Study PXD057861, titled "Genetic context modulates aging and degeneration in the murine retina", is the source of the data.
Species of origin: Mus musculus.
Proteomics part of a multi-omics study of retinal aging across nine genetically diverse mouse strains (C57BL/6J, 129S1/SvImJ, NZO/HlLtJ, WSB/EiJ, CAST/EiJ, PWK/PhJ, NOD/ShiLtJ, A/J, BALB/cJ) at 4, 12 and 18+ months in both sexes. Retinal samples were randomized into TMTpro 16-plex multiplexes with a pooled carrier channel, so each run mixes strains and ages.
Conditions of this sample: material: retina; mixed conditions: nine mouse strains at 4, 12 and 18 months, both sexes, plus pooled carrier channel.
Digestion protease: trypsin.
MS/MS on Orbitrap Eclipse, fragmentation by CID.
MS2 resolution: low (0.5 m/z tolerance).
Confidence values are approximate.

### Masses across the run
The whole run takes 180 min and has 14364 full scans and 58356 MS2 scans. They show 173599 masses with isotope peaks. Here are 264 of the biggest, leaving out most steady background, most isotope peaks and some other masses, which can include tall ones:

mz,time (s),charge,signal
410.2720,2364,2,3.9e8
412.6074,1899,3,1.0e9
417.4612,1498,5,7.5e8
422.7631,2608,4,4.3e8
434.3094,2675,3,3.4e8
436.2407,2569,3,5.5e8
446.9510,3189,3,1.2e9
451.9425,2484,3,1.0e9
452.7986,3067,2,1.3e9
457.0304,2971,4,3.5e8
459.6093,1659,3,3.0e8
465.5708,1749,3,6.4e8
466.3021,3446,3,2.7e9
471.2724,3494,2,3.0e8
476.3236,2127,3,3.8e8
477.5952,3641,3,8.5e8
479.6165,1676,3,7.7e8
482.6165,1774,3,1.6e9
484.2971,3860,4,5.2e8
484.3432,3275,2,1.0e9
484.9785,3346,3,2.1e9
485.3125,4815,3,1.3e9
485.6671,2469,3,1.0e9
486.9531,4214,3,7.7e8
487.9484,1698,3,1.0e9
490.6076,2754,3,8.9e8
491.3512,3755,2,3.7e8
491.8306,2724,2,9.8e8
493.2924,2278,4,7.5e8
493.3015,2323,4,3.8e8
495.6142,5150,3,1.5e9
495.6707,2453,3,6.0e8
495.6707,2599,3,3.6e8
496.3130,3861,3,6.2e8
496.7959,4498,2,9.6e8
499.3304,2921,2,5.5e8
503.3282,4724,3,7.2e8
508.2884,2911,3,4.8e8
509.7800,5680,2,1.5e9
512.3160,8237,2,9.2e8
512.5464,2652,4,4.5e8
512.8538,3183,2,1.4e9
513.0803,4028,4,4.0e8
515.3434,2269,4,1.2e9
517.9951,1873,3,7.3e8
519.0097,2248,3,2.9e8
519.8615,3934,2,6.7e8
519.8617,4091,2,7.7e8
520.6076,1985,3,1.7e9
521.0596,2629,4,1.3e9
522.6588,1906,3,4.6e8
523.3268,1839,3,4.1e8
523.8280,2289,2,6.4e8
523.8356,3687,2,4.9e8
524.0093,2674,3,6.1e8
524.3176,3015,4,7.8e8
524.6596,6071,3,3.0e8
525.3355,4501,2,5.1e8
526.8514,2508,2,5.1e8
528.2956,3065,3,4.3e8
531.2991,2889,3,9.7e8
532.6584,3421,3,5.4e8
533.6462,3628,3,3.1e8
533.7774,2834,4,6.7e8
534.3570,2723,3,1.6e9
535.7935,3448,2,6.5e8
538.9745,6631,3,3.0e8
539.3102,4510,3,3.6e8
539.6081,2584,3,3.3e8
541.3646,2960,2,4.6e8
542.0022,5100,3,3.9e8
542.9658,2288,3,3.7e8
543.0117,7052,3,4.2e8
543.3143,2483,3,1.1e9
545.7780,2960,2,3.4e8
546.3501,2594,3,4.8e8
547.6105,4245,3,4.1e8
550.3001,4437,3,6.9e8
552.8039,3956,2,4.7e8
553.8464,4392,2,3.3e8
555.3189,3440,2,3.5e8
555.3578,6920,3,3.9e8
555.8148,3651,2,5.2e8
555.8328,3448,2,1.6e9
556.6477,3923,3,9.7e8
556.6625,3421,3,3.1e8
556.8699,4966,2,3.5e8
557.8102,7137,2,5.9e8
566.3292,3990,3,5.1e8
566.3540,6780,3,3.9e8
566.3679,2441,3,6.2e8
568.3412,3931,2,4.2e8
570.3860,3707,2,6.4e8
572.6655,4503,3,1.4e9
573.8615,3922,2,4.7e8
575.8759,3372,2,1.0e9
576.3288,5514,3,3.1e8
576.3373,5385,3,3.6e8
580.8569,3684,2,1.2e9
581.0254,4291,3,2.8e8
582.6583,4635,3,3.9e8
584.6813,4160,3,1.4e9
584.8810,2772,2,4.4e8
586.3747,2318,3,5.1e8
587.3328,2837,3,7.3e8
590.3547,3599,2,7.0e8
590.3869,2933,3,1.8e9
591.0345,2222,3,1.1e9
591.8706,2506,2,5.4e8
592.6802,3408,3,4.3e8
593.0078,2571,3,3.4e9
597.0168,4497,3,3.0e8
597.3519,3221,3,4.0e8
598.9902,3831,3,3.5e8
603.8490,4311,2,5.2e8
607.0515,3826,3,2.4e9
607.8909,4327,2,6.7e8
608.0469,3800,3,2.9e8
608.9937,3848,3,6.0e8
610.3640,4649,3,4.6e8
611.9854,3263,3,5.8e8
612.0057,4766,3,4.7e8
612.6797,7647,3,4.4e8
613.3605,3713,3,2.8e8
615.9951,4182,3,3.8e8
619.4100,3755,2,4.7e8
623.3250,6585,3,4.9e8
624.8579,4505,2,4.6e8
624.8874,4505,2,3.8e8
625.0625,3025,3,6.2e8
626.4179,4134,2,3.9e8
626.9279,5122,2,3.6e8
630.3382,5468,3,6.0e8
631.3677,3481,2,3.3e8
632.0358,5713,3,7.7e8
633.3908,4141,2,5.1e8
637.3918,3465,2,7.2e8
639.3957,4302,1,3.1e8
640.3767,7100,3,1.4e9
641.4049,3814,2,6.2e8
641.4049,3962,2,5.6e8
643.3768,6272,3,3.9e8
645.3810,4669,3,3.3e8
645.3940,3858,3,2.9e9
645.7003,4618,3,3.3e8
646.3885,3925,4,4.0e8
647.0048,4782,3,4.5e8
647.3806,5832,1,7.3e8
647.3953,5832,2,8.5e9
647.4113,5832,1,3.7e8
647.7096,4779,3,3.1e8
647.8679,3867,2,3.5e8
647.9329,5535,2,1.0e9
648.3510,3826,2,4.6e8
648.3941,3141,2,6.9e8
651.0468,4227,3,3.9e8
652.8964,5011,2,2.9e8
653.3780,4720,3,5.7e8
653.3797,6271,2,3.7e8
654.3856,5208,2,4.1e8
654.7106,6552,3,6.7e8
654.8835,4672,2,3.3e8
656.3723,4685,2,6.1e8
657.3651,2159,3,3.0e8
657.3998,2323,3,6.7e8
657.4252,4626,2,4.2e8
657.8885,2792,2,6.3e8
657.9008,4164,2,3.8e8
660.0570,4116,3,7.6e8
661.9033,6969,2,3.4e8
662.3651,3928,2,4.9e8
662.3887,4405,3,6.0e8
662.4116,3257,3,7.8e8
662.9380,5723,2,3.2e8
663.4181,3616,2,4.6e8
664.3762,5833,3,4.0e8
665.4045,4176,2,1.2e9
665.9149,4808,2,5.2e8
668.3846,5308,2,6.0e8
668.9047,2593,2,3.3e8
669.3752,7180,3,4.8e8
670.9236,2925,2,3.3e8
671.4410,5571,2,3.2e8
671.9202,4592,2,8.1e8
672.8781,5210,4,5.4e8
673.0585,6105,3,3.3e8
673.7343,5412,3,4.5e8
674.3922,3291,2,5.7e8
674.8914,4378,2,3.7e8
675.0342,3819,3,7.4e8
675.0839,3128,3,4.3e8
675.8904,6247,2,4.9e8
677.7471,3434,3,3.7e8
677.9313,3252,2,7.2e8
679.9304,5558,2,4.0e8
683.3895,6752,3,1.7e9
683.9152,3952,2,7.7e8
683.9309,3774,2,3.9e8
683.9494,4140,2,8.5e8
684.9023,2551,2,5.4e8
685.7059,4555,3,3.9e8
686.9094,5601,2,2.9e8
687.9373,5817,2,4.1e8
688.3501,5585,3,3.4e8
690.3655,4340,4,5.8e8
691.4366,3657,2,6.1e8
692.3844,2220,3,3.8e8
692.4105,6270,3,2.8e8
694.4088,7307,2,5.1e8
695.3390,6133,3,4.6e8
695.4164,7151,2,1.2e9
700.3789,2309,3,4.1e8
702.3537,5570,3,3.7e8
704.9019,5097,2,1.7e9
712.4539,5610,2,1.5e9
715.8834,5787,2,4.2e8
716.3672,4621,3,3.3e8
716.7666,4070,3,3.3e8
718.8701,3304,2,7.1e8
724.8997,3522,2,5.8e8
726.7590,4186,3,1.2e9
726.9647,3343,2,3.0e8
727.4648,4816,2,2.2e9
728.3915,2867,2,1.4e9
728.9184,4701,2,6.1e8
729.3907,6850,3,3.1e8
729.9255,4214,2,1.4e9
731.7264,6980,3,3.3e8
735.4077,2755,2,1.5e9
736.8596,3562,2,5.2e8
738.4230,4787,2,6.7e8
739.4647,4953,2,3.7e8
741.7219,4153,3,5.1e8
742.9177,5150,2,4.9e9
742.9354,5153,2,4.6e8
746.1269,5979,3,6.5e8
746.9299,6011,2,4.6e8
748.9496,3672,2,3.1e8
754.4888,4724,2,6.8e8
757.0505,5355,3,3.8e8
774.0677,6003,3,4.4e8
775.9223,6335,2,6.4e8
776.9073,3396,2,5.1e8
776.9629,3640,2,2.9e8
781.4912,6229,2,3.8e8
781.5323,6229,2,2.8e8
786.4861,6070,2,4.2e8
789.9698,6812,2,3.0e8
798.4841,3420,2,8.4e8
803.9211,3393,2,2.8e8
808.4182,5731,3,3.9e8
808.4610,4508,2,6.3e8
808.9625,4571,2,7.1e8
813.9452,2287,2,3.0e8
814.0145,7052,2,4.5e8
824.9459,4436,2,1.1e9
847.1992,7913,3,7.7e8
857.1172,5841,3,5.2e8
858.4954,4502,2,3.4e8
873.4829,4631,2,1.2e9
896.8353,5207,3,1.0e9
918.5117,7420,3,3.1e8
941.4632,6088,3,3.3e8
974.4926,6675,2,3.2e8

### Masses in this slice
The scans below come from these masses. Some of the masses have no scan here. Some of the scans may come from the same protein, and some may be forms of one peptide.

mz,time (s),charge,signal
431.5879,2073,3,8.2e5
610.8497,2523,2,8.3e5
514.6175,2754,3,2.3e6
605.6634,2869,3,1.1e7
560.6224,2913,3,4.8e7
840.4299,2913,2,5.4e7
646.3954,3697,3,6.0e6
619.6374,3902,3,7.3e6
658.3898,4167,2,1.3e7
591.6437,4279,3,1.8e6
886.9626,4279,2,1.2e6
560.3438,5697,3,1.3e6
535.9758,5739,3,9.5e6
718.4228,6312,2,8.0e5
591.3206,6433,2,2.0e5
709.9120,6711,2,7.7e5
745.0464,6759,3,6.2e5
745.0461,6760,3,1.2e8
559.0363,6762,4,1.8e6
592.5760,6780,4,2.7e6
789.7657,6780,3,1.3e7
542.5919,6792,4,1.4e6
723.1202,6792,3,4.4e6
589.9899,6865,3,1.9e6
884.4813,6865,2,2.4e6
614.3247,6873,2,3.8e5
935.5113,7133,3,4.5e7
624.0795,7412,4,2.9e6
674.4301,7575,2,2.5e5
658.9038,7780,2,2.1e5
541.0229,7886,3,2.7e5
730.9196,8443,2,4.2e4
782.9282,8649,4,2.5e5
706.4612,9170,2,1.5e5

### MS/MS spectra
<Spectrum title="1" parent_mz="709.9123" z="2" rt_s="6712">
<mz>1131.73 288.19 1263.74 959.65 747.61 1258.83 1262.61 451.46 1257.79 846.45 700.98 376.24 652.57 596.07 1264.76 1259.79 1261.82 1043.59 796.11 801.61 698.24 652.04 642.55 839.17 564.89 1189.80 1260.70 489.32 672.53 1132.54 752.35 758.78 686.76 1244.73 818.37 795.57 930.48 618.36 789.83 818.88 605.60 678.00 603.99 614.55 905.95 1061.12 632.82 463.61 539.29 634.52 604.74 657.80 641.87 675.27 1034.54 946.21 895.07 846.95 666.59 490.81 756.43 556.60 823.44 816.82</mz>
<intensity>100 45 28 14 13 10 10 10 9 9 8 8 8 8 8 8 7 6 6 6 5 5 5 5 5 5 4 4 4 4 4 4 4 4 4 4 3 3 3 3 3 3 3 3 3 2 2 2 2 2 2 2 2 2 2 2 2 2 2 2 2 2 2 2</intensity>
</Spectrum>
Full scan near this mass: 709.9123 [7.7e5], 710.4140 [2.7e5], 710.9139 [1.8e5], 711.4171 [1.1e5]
Ions assigned: 288.19 [y2]; 672.53 [y6]; 801.61 [y7]; 930.48 [y8]; 1043.59 [y9]; 376.24 [b1]; 489.32 [b2]; 618.36 [b3]; 747.61 [b4]; 846.45 [b5]; 959.65 [b6]; 1131.73 [b8]; 1244.73 [b9]; 700.98 [prec-H2O^2]; 1132.54 [b8 M+1]
Assignment: (tmtpro)-ALEEVLGDLR (prob. 99%)

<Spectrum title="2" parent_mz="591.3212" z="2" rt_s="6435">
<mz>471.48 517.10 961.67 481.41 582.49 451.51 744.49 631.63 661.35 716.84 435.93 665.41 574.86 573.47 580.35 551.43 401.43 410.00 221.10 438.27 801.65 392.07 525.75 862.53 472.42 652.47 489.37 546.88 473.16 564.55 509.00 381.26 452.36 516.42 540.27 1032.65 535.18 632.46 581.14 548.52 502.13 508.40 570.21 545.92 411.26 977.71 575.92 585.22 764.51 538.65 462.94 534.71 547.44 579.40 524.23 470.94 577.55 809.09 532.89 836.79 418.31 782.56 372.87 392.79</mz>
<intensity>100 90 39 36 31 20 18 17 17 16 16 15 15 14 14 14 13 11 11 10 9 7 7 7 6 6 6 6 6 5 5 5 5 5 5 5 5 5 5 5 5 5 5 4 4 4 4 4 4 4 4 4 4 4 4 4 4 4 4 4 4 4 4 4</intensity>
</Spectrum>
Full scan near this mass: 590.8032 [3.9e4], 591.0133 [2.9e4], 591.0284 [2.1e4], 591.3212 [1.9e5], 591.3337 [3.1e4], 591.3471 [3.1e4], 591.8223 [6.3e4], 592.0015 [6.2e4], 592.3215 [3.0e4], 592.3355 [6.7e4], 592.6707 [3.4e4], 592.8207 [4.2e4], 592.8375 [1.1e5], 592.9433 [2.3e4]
Ions assigned: 221.10 [y2]; 381.26 [y3]; 438.27 [y4]; 551.43 [y5]; 665.41 [y6]; 764.51 [y7]; 418.31 [b1]; 631.63 [b3]; 744.49 [b4]; 801.65 [b5]; 961.67 [b6]; 1032.65 [b7]; 489.37 [a2]; 582.49 [prec-H2O^2]; 632.46 [b3 M+1]
Assignment: (tmtpro)-LVNLGC(cam)AM (prob. 99%)

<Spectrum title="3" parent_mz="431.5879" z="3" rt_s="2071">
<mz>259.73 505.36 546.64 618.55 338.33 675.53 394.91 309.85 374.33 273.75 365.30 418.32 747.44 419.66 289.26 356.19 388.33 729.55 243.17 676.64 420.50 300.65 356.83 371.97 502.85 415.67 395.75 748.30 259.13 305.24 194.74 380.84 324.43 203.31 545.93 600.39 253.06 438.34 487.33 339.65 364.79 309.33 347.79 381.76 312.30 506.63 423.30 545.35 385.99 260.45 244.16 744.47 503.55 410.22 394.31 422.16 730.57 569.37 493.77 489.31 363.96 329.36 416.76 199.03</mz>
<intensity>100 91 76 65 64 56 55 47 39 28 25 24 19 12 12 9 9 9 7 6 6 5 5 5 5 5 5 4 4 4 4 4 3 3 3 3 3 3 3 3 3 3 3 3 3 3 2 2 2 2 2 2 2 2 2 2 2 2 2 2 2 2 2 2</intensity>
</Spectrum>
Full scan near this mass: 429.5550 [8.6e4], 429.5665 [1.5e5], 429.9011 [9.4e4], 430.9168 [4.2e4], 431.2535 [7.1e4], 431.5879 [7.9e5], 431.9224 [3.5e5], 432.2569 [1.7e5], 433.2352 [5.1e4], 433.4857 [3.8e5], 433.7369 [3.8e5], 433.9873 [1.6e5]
Ions assigned: 289.26 [y2]; 418.32 [y3]; 505.36 [y4]; 618.55 [y5]; 309.85 [y5^2]; 747.44 [y6]; 374.33 [y6^2]; 273.75 [b2^2]; 675.53 [b3]; 338.33 [b3^2]; 394.91 [b4^2]; 438.34 [b5^2]; 729.55 [y6-H2O]; 365.30 [y6-H2O^2]; 676.64 [b3 M+1]; 730.57 [y6-H2O M+1]; 748.30 [y6 M+1]
Assignment: K(tmtpro)LELSENR (prob. 85%)

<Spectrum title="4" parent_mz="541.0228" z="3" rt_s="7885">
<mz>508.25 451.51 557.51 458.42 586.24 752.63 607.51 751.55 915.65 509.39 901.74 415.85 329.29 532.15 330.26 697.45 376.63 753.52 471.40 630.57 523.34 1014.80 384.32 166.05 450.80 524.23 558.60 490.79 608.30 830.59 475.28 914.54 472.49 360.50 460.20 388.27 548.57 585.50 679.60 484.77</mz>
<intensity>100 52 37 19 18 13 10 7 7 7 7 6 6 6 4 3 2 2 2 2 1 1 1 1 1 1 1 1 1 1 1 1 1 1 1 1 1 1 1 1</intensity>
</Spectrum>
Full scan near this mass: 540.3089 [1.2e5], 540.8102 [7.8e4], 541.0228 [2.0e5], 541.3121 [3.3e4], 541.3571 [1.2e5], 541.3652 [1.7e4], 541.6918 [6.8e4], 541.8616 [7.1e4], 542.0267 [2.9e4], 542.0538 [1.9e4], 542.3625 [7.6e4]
Ions assigned: 607.51 [y3]; 415.85 [b5^2]; 901.74 [b6]; 1014.80 [b7]; 508.25 [b7^2]; 557.51 [b8^2]; 586.24 [b9^2]; 451.51 [y1 or b6^2]
Assignment: (tmtpro)-LAIVEALVGK(tmtpro) (prob. 99%)

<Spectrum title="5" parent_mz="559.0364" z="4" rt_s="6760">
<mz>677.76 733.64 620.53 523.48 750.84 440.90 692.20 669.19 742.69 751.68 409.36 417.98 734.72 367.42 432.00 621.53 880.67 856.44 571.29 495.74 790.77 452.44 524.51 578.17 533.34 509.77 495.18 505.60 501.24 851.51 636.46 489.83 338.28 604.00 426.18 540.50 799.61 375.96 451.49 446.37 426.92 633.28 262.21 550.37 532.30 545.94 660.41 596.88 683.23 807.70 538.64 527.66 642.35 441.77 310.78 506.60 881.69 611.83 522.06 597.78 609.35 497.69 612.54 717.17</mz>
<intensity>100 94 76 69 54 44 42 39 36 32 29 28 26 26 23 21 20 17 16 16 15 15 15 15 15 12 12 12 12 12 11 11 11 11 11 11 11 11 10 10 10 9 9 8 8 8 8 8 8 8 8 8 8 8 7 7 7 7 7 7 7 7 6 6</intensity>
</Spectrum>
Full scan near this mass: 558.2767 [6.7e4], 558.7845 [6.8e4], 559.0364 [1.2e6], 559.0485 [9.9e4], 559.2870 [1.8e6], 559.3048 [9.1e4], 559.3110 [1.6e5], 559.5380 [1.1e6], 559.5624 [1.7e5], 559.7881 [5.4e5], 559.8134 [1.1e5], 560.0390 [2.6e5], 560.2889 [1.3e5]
Ions assigned: 338.28 [y2]; 409.36 [y3]; 523.48 [y4]; 636.46 [y5]; 375.96 [y6^2]; 851.51 [y7]; 540.50 [y9^2]; 677.76 [y11^2]; 750.84 [y12^2]; 807.70 [y13^2]; 733.64 [b4]; 880.67 [b5]; 440.90 [b5^2]; 692.20 [b9^2]; 742.69 [b10^2]; 799.61 [b11^2]; 620.53 [b3 or y10^2]; 524.51 [y4 M+1]; 734.72 [b4 M+1]; 881.69 [b5 M+1]
Assignment: (tmtpro)-SLDLFNC(cam)EVTNLNAYR (prob. 99%)

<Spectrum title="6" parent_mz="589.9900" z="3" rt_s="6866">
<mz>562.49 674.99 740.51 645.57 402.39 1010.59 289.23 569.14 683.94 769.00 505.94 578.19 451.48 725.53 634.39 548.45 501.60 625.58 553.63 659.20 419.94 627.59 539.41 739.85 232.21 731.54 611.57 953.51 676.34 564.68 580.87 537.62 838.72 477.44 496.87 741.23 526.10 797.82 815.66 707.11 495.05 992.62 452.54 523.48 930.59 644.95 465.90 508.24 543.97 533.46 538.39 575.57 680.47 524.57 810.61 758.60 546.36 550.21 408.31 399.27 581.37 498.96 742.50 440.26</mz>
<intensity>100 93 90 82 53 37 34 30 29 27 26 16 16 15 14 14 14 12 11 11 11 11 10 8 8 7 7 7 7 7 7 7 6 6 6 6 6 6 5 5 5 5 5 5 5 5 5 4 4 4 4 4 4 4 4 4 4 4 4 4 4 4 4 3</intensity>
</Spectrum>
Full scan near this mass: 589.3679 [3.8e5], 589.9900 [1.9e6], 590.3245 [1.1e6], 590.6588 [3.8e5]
Ions assigned: 232.21 [y2]; 289.23 [y3]; 402.39 [y4]; 501.60 [y5]; 645.57 [y7]; 758.60 [y8]; 815.66 [y9]; 930.59 [y10]; 465.90 [y10^2]; 523.48 [b2]; 725.53 [b4]; 838.72 [b5]; 419.94 [b5^2]; 953.51 [b6]; 1010.59 [b7]; 505.94 [b7^2]; 562.49 [b8^2]; 634.39 [b10^2]; 683.94 [b11^2]; 740.51 [b12^2]; 769.00 [b13^2]; 553.63 [b8-H2O^2]; 625.58 [b10-H2O^2]; 674.99 [b11-H2O^2]
Assignment: (tmtpro)-AFSDLDGIGSVLGGR (prob. 99%)

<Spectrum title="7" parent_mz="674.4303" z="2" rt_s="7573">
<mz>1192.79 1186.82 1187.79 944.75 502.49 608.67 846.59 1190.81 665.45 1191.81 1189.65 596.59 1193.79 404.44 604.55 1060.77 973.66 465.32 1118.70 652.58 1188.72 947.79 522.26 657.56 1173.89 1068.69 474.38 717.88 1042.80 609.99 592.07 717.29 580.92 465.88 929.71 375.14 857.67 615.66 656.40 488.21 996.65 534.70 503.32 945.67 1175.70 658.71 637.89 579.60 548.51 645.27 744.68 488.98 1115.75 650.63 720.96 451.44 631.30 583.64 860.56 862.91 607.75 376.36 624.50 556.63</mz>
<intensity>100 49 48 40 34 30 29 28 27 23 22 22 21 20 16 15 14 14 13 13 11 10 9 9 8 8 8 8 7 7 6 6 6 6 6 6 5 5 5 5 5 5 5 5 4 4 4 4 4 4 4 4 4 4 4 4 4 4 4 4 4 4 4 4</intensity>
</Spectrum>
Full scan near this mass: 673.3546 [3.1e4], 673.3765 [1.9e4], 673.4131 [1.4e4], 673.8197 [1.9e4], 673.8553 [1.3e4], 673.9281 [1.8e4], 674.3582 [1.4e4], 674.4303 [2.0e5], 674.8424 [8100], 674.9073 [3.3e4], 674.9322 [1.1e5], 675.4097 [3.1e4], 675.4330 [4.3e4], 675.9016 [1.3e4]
Ions assigned: 502.49 [y4]; 744.68 [y6]; 857.67 [y7]; 944.75 [y8]; 404.44 [b1]; 604.55 [b3]; 846.59 [b5]; 947.79 [b6]; 1060.77 [b7]; 1173.89 [b8]; 929.71 [b6-H2O]; 1042.80 [b7-H2O]; 665.45 [prec-H2O^2]; 503.32 [y4 M+1]; 945.67 [y8 M+1]
Assignment: (tmtpro)-VSLLETLLR (prob. 99%)

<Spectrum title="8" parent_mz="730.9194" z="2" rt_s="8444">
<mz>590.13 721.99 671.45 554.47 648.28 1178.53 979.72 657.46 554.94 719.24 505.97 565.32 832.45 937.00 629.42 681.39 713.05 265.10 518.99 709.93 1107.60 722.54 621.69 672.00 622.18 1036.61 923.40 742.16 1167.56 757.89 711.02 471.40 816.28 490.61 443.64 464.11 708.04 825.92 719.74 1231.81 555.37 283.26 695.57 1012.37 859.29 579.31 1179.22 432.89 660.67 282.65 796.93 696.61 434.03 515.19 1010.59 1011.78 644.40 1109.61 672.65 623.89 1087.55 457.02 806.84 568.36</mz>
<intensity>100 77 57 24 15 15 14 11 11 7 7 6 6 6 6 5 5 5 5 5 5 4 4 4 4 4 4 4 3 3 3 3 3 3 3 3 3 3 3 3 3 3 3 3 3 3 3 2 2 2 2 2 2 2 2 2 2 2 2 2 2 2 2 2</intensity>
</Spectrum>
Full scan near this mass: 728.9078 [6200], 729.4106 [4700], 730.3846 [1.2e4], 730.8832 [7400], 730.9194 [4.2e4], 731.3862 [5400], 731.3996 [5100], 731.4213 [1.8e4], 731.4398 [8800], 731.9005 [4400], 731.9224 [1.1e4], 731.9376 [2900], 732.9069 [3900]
Ions assigned: 742.16 [y7]; 832.45 [b5]; 979.72 [b6]; 1036.61 [b7]; 1107.60 [b8]; 1178.53 [b9]; 265.10 [y2-H2O]; 464.11 [y5-H2O]; 721.99 [prec-H2O^2]
Assignment: (tmtpro)-ISTILFGAAYT (prob. 99%)

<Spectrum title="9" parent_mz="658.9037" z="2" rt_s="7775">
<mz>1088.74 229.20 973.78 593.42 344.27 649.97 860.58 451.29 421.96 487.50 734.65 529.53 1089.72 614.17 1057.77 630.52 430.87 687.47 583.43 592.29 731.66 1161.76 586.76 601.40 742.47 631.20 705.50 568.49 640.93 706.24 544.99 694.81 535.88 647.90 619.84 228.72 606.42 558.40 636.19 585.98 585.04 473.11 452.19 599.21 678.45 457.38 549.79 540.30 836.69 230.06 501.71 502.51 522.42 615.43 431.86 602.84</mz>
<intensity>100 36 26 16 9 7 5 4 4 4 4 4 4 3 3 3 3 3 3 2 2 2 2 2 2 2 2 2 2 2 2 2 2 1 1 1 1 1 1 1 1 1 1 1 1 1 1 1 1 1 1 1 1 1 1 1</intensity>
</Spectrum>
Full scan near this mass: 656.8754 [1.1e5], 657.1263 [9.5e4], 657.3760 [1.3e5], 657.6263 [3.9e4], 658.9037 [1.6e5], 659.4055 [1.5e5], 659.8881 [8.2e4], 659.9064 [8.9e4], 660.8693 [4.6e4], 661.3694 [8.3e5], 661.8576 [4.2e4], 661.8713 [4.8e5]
Ions assigned: 229.20 [y2]; 344.27 [y3]; 687.47 [y6]; 630.52 [b3]; 731.66 [b4]; 860.58 [b5]; 973.78 [b6]; 1088.74 [b7]; 649.97 [prec-H2O^2]; 1089.72 [b7 M+1]
Assignment: (tmtpro)-VIITEIDPI (prob. 99%)

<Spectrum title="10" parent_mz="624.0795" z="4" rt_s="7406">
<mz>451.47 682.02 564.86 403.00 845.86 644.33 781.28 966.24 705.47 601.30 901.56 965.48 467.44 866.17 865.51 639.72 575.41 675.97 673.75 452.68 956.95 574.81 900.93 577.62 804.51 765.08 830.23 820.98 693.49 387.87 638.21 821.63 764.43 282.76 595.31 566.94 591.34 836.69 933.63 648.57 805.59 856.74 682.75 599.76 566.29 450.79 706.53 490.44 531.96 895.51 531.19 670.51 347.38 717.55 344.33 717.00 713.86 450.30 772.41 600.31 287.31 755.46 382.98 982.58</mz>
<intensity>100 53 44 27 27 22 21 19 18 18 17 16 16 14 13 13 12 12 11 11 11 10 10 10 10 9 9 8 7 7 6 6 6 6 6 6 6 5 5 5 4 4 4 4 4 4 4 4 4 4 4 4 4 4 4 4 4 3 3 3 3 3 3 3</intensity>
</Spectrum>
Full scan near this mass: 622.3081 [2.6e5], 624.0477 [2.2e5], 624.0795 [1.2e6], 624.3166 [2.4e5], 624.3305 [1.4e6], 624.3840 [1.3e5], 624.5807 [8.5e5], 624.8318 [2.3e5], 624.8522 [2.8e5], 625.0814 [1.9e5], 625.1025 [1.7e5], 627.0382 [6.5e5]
Ions assigned: 451.47 [y1]; 564.86 [y2]; 693.49 [y3]; 673.75 [y9^2]; 717.00 [y10^2]; 781.28 [y11^2]; 845.86 [y12^2]; 490.44 [b2]; 705.47 [b4]; 804.51 [b5]; 403.00 [b5^2]; 933.63 [b6]; 574.81 [b8^2]; 648.57 [b9^2]; 830.23 [b12^2]; 865.51 [b13^2]; 900.93 [b14^2]; 965.48 [b15^2]; 820.98 [b12-H2O^2]; 706.53 [b4 M+1]; 805.59 [b5 M+1]
Assignment: (tmtpro)-NATNVEQSFMTMAAEIK(tmtpro) (prob. 98%)

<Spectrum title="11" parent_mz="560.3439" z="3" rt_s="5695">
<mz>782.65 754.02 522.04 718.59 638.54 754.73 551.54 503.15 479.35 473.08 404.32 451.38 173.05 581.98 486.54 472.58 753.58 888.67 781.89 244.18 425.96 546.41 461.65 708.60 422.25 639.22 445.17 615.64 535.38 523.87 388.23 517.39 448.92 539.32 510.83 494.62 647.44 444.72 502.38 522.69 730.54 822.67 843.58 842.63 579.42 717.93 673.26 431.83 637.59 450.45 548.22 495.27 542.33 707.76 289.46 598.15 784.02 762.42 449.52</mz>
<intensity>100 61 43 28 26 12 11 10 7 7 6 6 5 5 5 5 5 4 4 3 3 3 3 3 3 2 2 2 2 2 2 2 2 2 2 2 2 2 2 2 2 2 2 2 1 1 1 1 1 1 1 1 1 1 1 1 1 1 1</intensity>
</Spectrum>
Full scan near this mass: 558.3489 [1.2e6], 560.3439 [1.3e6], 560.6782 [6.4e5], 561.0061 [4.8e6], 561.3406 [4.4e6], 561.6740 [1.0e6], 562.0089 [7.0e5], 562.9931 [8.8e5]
Ions assigned: 173.05 [y2]; 244.18 [y3]; 404.32 [y4]; 517.39 [y5]; 546.41 [b5^2]; 581.98 [b6^2]; 638.54 [b7^2]; 718.59 [b8^2]; 754.02 [b9^2]; 782.65 [b10^2]
Assignment: (tmtpro)-K(tmtpro)GLIAAIC(cam)AGP (prob. 99%)

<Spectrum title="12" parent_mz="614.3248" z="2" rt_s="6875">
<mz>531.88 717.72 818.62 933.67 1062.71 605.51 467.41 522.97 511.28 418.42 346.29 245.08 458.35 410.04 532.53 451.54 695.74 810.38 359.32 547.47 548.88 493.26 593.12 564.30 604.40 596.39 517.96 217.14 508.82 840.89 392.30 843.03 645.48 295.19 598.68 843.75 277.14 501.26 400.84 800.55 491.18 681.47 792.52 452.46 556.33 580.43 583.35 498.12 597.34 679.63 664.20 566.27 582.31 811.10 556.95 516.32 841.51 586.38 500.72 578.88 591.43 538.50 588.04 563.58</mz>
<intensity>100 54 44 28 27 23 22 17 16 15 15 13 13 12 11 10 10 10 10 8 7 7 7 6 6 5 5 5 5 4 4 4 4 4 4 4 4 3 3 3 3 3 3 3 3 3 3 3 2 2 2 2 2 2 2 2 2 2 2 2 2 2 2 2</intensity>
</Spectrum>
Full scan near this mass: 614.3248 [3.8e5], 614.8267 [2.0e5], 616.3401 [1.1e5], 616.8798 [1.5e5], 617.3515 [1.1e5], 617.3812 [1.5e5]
Ions assigned: 295.19 [y2]; 511.28 [y4]; 681.47 [y6]; 810.38 [y7]; 418.42 [b1]; 547.47 [b2]; 604.40 [b3]; 717.72 [b4]; 818.62 [b5]; 933.67 [b6]; 1062.71 [b7]; 277.14 [y2-H2O]; 392.30 [y3-H2O]; 493.26 [y4-H2O]; 792.52 [y7-H2O]; 586.38 [b3-H2O]; 800.55 [b5-H2O]; 605.51 [prec-H2O^2]
Assignment: (tmtpro)-IEGLTDEF (prob. 99%)

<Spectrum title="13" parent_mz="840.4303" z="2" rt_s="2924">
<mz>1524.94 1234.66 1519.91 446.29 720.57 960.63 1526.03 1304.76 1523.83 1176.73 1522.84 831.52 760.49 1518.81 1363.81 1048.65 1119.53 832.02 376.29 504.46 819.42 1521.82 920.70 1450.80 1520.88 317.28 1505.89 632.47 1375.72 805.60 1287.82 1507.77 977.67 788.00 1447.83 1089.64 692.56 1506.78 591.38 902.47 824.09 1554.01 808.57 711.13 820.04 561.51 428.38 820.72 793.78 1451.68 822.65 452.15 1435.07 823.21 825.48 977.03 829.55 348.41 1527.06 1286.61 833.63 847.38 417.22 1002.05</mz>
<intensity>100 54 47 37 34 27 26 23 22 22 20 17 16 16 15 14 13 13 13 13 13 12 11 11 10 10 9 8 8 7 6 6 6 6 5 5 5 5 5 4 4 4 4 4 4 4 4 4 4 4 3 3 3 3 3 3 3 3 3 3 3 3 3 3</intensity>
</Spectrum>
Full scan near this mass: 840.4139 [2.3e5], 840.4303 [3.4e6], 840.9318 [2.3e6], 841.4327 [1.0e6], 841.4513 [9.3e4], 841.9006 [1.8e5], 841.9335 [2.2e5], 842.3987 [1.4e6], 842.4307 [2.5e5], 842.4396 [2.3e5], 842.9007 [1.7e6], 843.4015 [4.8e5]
Ions assigned: 317.28 [y3]; 446.29 [y4]; 561.51 [y5]; 632.47 [y6]; 760.49 [y8]; 847.38 [y9]; 960.63 [y10]; 1089.64 [y11]; 1176.73 [y12]; 1304.76 [y13]; 376.29 [b1]; 504.46 [b2]; 591.38 [b3]; 720.57 [b4]; 833.63 [b5]; 920.70 [b6]; 977.67 [b7]; 1048.65 [b8]; 1234.66 [b10]; 1363.81 [b11]; 1505.89 [b13]; 428.38 [y4-H2O]; 829.55 [y9-H2O]; 1287.82 [y13-NH3]; 348.41 [a1]; 692.56 [a4]; 805.60 [a5]; 831.52 [prec-H2O^2]; 1506.78 [b13 M+1]
Assignment: (tmtpro)-AQSELSGAADEAAR (prob. 99%)

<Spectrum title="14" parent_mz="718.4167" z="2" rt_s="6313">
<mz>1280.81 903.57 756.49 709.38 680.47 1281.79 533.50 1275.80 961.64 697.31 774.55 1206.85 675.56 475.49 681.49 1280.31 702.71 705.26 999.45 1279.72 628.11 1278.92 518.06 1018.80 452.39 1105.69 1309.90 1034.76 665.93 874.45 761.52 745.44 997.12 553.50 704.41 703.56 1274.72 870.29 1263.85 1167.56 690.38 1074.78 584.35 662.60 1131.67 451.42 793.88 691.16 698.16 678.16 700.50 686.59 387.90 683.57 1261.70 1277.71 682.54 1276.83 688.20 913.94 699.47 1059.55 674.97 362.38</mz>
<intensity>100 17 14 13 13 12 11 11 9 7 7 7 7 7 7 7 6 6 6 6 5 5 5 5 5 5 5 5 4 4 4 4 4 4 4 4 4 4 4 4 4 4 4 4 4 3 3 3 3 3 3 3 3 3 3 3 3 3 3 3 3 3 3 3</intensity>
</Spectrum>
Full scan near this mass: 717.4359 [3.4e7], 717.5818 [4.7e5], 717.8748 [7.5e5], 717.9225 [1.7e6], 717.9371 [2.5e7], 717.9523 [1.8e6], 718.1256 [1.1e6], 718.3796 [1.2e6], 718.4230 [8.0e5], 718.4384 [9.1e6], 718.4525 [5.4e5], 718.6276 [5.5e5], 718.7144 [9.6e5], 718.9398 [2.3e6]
Ions assigned: 533.50 [y5]; 761.52 [y7]; 874.45 [y8]; 961.64 [y9]; 1074.78 [y10]; 362.38 [b1]; 475.49 [b2]; 675.56 [b4]; 774.55 [b5]; 903.57 [b6]; 1034.76 [b7]; 1105.69 [b8]; 1261.70 [b10]; 756.49 [b5-H2O]; 709.38 [prec-H2O^2]
Assignment: (tmtpro)-GLSLVEMAVGR (prob. 99%)

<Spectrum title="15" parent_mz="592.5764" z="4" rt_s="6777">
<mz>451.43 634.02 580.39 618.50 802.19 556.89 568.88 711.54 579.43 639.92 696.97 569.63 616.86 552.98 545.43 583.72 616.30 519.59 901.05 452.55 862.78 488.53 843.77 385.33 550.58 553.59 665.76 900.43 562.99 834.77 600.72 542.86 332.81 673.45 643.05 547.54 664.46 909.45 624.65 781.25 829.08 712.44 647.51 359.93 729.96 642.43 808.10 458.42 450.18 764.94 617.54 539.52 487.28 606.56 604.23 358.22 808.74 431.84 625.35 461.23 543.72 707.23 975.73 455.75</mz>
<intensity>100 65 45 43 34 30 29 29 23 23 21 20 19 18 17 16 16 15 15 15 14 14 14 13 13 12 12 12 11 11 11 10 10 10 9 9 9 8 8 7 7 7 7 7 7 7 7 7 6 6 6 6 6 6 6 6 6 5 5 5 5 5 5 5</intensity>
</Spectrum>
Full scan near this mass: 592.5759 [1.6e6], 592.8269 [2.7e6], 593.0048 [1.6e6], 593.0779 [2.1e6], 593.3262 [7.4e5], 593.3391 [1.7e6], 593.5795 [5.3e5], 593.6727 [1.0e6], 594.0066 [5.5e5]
Ions assigned: 451.43 [y1]; 550.58 [y2]; 664.46 [y3]; 332.81 [y3^2]; 542.86 [y7^2]; 616.30 [y8^2]; 729.96 [y10^2]; 829.08 [y12^2]; 553.59 [b2]; 624.65 [b3]; 711.54 [b4]; 568.88 [b8^2]; 642.43 [b9^2]; 647.51 [y3-NH3]; 606.56 [b3-H2O]; 843.77 [b13-H2O^2]; 909.45 [b6 or b14^2]; 452.55 [y1 M+1]; 712.44 [b4 M+1]
Assignment: (tmtpro)-TFASPTQVFFDSANVK(tmtpro) (prob. 99%)

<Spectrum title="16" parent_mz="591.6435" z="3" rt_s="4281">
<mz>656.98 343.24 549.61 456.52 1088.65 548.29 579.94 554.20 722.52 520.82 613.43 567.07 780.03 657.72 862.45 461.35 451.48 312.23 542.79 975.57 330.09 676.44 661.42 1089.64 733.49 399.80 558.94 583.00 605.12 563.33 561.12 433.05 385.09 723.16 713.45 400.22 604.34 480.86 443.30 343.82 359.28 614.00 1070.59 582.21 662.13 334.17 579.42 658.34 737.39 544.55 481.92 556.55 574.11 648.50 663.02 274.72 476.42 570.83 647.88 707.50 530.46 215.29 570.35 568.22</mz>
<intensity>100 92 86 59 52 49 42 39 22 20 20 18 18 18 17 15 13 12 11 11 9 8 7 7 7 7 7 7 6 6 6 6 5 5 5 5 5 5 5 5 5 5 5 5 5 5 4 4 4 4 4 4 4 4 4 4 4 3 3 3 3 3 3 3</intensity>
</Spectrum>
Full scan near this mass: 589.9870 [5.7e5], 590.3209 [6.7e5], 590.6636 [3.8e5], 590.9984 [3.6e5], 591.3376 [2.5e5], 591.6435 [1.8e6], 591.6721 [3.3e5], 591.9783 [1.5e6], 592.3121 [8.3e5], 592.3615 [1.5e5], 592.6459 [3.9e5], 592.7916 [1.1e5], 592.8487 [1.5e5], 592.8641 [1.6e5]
Ions assigned: 451.48 [y1]; 343.24 [y3^2]; 456.52 [y5^2]; 549.61 [y7^2]; 656.98 [y9^2]; 722.52 [y10^2]; 780.03 [y11^2]; 554.20 [y12^3]; 215.29 [b2]; 461.35 [b4]; 548.29 [b5]; 676.44 [b6]; 733.49 [b7]; 862.45 [b8]; 975.57 [b9]; 1088.65 [b10]; 662.13 [b12^2]; 312.23 [b3-H2O]; 443.30 [b4-H2O]; 1070.59 [b10-H2O]; 613.43 [b11^2 or y8^2]; 1089.64 [b10 M+1]
Assignment: (ac)-ATDMSQGELIHPK(tmtpro) (prob. 99%)

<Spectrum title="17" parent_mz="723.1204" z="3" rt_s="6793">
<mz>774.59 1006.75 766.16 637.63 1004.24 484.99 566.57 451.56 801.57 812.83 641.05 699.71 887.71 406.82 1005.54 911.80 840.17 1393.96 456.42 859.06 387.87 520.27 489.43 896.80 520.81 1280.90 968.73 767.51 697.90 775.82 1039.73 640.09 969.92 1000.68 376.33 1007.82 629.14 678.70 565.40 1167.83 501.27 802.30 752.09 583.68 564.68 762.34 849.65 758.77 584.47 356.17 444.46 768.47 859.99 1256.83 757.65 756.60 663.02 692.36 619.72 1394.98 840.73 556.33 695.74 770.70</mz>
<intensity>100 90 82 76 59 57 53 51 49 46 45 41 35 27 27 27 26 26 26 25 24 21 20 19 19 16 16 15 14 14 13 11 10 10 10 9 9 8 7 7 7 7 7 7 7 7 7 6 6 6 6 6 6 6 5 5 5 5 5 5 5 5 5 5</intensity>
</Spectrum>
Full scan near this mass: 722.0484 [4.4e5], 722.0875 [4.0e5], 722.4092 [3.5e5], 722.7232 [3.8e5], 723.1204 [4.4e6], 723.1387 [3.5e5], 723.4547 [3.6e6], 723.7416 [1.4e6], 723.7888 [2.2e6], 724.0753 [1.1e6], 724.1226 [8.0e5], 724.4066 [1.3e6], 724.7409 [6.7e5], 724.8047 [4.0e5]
Ions assigned: 451.56 [y1]; 566.57 [y2]; 637.63 [y3]; 774.59 [y4]; 387.87 [y4^2]; 887.71 [y5]; 444.46 [y5^2]; 1000.68 [y6]; 501.27 [y6^2]; 1256.83 [y9]; 629.14 [y9^2]; 678.70 [y10^2]; 840.17 [y13^2]; 896.80 [y14^2]; 376.33 [b1]; 489.43 [b2]; 699.71 [b4]; 812.83 [b5]; 911.80 [b6]; 968.73 [b7]; 484.99 [b7^2]; 1039.73 [b8]; 520.81 [b8^2]; 1167.83 [b9]; 1280.90 [b10]; 641.05 [b10^2]; 1393.96 [b11]; 697.90 [b11^2]; 766.16 [b12^2]; 801.57 [b13^2]; 859.06 [b14^2]; 756.60 [y4-H2O]; 969.92 [b7 M+1]; 1394.98 [b11 M+1]
Assignment: (tmtpro)-ALPLIVGAQLIHADK(tmtpro) (prob. 99%)

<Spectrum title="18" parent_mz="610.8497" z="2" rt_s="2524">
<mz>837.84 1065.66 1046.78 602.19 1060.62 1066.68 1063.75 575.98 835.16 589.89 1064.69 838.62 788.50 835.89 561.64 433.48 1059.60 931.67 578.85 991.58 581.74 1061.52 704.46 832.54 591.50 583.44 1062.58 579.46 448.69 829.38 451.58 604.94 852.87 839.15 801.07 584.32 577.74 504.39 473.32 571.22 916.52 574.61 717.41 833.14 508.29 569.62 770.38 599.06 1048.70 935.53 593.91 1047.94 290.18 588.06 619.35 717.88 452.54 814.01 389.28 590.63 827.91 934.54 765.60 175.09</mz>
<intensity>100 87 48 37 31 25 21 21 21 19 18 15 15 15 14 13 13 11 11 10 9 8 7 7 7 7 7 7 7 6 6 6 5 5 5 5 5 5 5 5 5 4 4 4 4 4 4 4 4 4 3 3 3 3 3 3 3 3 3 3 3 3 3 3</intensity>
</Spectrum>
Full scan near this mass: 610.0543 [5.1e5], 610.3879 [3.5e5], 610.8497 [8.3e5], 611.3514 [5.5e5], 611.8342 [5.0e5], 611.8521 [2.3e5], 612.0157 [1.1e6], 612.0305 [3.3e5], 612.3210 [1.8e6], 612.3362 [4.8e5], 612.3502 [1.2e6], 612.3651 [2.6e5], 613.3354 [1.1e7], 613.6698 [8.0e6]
Ions assigned: 175.09 [y1]; 290.18 [y2]; 389.28 [y3]; 717.41 [y6]; 788.50 [y7]; 433.48 [b1]; 504.39 [b2]; 591.50 [b3]; 704.46 [b4]; 832.54 [b5]; 931.67 [b6]; 1046.78 [b7]; 574.61 [b3-NH3]; 602.19 [prec-H2O^2]; 1047.94 [b7 M+1]
Assignment: (tmtpro)-QASLQVDR (prob. 99%)

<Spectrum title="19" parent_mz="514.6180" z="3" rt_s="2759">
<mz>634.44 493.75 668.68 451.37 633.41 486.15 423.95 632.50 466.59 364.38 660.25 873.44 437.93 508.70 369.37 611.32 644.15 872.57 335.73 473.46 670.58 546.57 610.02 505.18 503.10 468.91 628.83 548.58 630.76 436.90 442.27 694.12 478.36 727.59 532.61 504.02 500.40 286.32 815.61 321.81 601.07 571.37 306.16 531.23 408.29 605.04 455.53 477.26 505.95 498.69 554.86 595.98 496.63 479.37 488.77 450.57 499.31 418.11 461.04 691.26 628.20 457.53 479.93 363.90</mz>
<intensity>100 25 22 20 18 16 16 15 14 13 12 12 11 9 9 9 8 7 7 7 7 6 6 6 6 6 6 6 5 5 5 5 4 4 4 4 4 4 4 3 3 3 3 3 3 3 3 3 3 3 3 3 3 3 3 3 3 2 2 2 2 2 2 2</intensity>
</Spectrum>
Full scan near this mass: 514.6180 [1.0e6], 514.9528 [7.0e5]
Ions assigned: 451.37 [y1]; 611.32 [y2]; 668.68 [y3]; 815.61 [y4]; 872.57 [y5]; 442.27 [b1]; 571.37 [b2]; 670.58 [b3]; 727.59 [b4]; 364.38 [b4^2]; 437.93 [b5^2]; 466.59 [b6^2]; 508.70 [prec-H2O^3]
Assignment: (tmtpro)-HEVGFGC(cam)K(tmtpro) (prob. 99%)

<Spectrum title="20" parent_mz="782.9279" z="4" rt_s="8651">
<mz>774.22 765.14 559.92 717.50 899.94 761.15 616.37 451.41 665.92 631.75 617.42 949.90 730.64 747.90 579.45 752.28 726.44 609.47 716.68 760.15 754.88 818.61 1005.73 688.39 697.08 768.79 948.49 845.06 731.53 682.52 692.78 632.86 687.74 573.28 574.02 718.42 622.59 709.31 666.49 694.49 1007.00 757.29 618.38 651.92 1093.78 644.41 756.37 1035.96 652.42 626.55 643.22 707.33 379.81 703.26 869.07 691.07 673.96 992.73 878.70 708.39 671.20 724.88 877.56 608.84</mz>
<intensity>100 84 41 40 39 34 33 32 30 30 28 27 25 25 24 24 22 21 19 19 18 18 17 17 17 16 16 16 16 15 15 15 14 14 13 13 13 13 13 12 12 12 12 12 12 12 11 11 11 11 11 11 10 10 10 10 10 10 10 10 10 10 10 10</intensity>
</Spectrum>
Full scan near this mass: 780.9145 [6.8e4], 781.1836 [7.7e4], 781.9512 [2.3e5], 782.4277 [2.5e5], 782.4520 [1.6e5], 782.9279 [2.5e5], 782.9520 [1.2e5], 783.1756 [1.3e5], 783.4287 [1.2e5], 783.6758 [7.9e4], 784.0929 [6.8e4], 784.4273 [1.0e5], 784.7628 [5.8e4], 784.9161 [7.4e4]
Ions assigned: 451.41 [y1]; 579.45 [y2]; 692.78 [y3]; 818.61 [y13^2]; 899.94 [y14^2]; 948.49 [b6]; 1005.73 [b7]; 559.92 [b8^2]; 717.50 [b4-H2O]; 949.90 [y15^2 or y6]; 718.42 [b4-H2O M+1]
Assignment: (tmtpro)-DGEENVGLIVYNGAMVDVGSLLQK(tmtpro) (prob. 90%)

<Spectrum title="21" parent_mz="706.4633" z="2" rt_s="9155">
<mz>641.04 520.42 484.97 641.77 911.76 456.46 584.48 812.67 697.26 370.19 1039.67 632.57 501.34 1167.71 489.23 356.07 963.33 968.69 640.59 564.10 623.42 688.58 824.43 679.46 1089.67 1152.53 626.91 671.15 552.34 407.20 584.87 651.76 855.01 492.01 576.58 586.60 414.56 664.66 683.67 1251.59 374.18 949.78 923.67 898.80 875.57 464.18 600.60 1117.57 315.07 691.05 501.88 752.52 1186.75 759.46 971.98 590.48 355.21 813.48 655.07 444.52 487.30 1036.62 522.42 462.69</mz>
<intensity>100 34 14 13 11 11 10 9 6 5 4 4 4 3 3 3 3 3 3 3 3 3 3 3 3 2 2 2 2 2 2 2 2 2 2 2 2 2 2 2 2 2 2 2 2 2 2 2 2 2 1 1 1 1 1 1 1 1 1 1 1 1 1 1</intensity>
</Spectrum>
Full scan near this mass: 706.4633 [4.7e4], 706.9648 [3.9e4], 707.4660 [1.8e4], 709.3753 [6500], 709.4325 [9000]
Against scan 17, this peptide measures about 755.43 Da lighter. Shared peaks include scan 17's b2, b5, b6, b7, b8 and b9. Shifted by that mass: scan 17's y9 to 501.34 (y5 here).
Ions assigned: 501.34 [y5]; 489.23 [b2]; 812.67 [b5]; 911.76 [b6]; 968.69 [b7]; 1039.67 [b8]; 1167.71 [b9]; 813.48 [b5 M+1]
Assignment: (tmtpro)-ALPLIVGAQLI (prob. 90%)

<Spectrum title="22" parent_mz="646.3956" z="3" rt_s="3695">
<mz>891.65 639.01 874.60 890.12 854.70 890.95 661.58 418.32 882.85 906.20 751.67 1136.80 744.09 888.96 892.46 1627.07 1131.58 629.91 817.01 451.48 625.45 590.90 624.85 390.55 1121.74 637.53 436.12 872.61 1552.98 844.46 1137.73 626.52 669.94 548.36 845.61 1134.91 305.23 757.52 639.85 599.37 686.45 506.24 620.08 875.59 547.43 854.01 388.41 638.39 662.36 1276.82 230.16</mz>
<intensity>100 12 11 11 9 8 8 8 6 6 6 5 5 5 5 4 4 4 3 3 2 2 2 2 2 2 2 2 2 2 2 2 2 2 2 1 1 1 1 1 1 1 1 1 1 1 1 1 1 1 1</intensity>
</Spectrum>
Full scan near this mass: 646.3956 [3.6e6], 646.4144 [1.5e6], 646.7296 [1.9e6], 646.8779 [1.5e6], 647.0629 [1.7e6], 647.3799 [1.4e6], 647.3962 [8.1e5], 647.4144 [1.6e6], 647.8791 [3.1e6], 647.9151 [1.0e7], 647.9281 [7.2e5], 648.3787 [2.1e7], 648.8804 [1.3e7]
Ions assigned: 451.48 [y1]; 661.58 [y3]; 590.90 [y5^2]; 418.32 [y6^3]; 751.67 [y8^2]; 844.46 [b5]; 1276.82 [b6]; 639.01 [b6^2]; 744.09 [b8^2]; 629.91 [b6-H2O^2]
Assignment: (tmtpro)-MYSASK(tmtpro)PLK(tmtpro) (prob. 90%)

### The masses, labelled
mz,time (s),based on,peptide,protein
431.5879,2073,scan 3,K(tmtpro)LELSENR,Anp32a (or a close relative)
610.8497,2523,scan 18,(tmtpro)-QASLQVDR,Cntnap2
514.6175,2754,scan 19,(tmtpro)-HEVGFGC(cam)K(tmtpro),Park7
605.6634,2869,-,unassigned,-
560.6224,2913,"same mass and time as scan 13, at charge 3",(tmtpro)-AQSELSGAADEAAR,Atp5f1d
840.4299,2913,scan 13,(tmtpro)-AQSELSGAADEAAR,Atp5f1d
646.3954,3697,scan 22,(tmtpro)-MYSASK(tmtpro)PLK(tmtpro),Ahcy
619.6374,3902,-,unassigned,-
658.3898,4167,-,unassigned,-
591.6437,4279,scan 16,(ac)-ATDMSQGELIHPK(tmtpro),Hp1bp3
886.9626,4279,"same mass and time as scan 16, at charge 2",(ac)-ATDMSQGELIHPK(tmtpro),Hp1bp3
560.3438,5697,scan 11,(tmtpro)-K(tmtpro)GLIAAIC(cam)AGP,Park7
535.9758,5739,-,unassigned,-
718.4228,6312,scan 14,(tmtpro)-GLSLVEMAVGR,Map2k1
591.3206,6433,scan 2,(tmtpro)-LVNLGC(cam)AM,Ahcy
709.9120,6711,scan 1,(tmtpro)-ALEEVLGDLR,Cep250
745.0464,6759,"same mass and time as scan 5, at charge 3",(tmtpro)-SLDLFNC(cam)EVTNLNAYR,Anp32a
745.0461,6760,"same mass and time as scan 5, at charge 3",(tmtpro)-SLDLFNC(cam)EVTNLNAYR,Anp32a
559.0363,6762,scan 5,(tmtpro)-SLDLFNC(cam)EVTNLNAYR,Anp32a
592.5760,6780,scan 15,(tmtpro)-TFASPTQVFFDSANVK(tmtpro),Atp5f1d
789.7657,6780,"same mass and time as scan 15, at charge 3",(tmtpro)-TFASPTQVFFDSANVK(tmtpro),Atp5f1d
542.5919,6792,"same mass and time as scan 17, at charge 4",(tmtpro)-ALPLIVGAQLIHADK(tmtpro),Hp1bp3
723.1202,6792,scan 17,(tmtpro)-ALPLIVGAQLIHADK(tmtpro),Hp1bp3
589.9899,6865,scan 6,(tmtpro)-AFSDLDGIGSVLGGR,Prom1
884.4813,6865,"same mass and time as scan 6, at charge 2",(tmtpro)-AFSDLDGIGSVLGGR,Prom1
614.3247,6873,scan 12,(tmtpro)-IEGLTDEF,Anp32a (or a close relative)
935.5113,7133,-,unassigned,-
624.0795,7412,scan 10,(tmtpro)-NATNVEQSFMTMAAEIK(tmtpro),Rab1a
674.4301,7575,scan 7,(tmtpro)-VSLLETLLR,Cep250
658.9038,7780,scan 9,(tmtpro)-VIITEIDPI,Ahcy
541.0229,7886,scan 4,(tmtpro)-LAIVEALVGK(tmtpro),Park7
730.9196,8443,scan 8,(tmtpro)-ISTILFGAAYT,Rnpep
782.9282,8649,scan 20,(tmtpro)-DGEENVGLIVYNGAMVDVGSLLQK(tmtpro),Ccar1
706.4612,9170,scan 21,(tmtpro)-ALPLIVGAQLI,Hp1bp3

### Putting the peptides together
- Scans 1 and 7: 2 peptides of Centrosome-associated protein CEP250 (Cep250, Q60952). These scans cover residues 929-937 and 1876-1885 of its 2414 residues.
- Scans 2, 9 and 22: 3 peptides of Adenosylhomocysteinase (Ahcy, P50247). These scans cover residues 38-46, 239-247 and 344-351 of its 432 residues.
- Scans 3, 5 and 12: 3 peptides of Acidic leucine-rich nuclear phosphoprotein 32 family member A (Anp32a, O35381). These scans cover residues 34-41, 68-75 and 117-132 of its 247 residues. 2 of the peptides could also come from a close relative.
- Scans 4, 11 and 19: 3 peptides of Parkinson disease protein 7 homolog (Park7, Q99LX0). These scans cover residues 99-109, 115-122 and 166-175 of its 189 residues.
- Scans 13 and 15: 2 peptides of ATP synthase F(1) complex subunit delta, mitochondrial (Atp5f1d, Q9D3D9). These scans cover residues 41-56 and 137-150 of its 168 residues.
- Scans 16, 17 and 21: 3 peptides of Heterochromatin protein 1-binding protein 3 (Hp1bp3, Q3TEA8). These scans cover residues 2-29 of its 554 residues.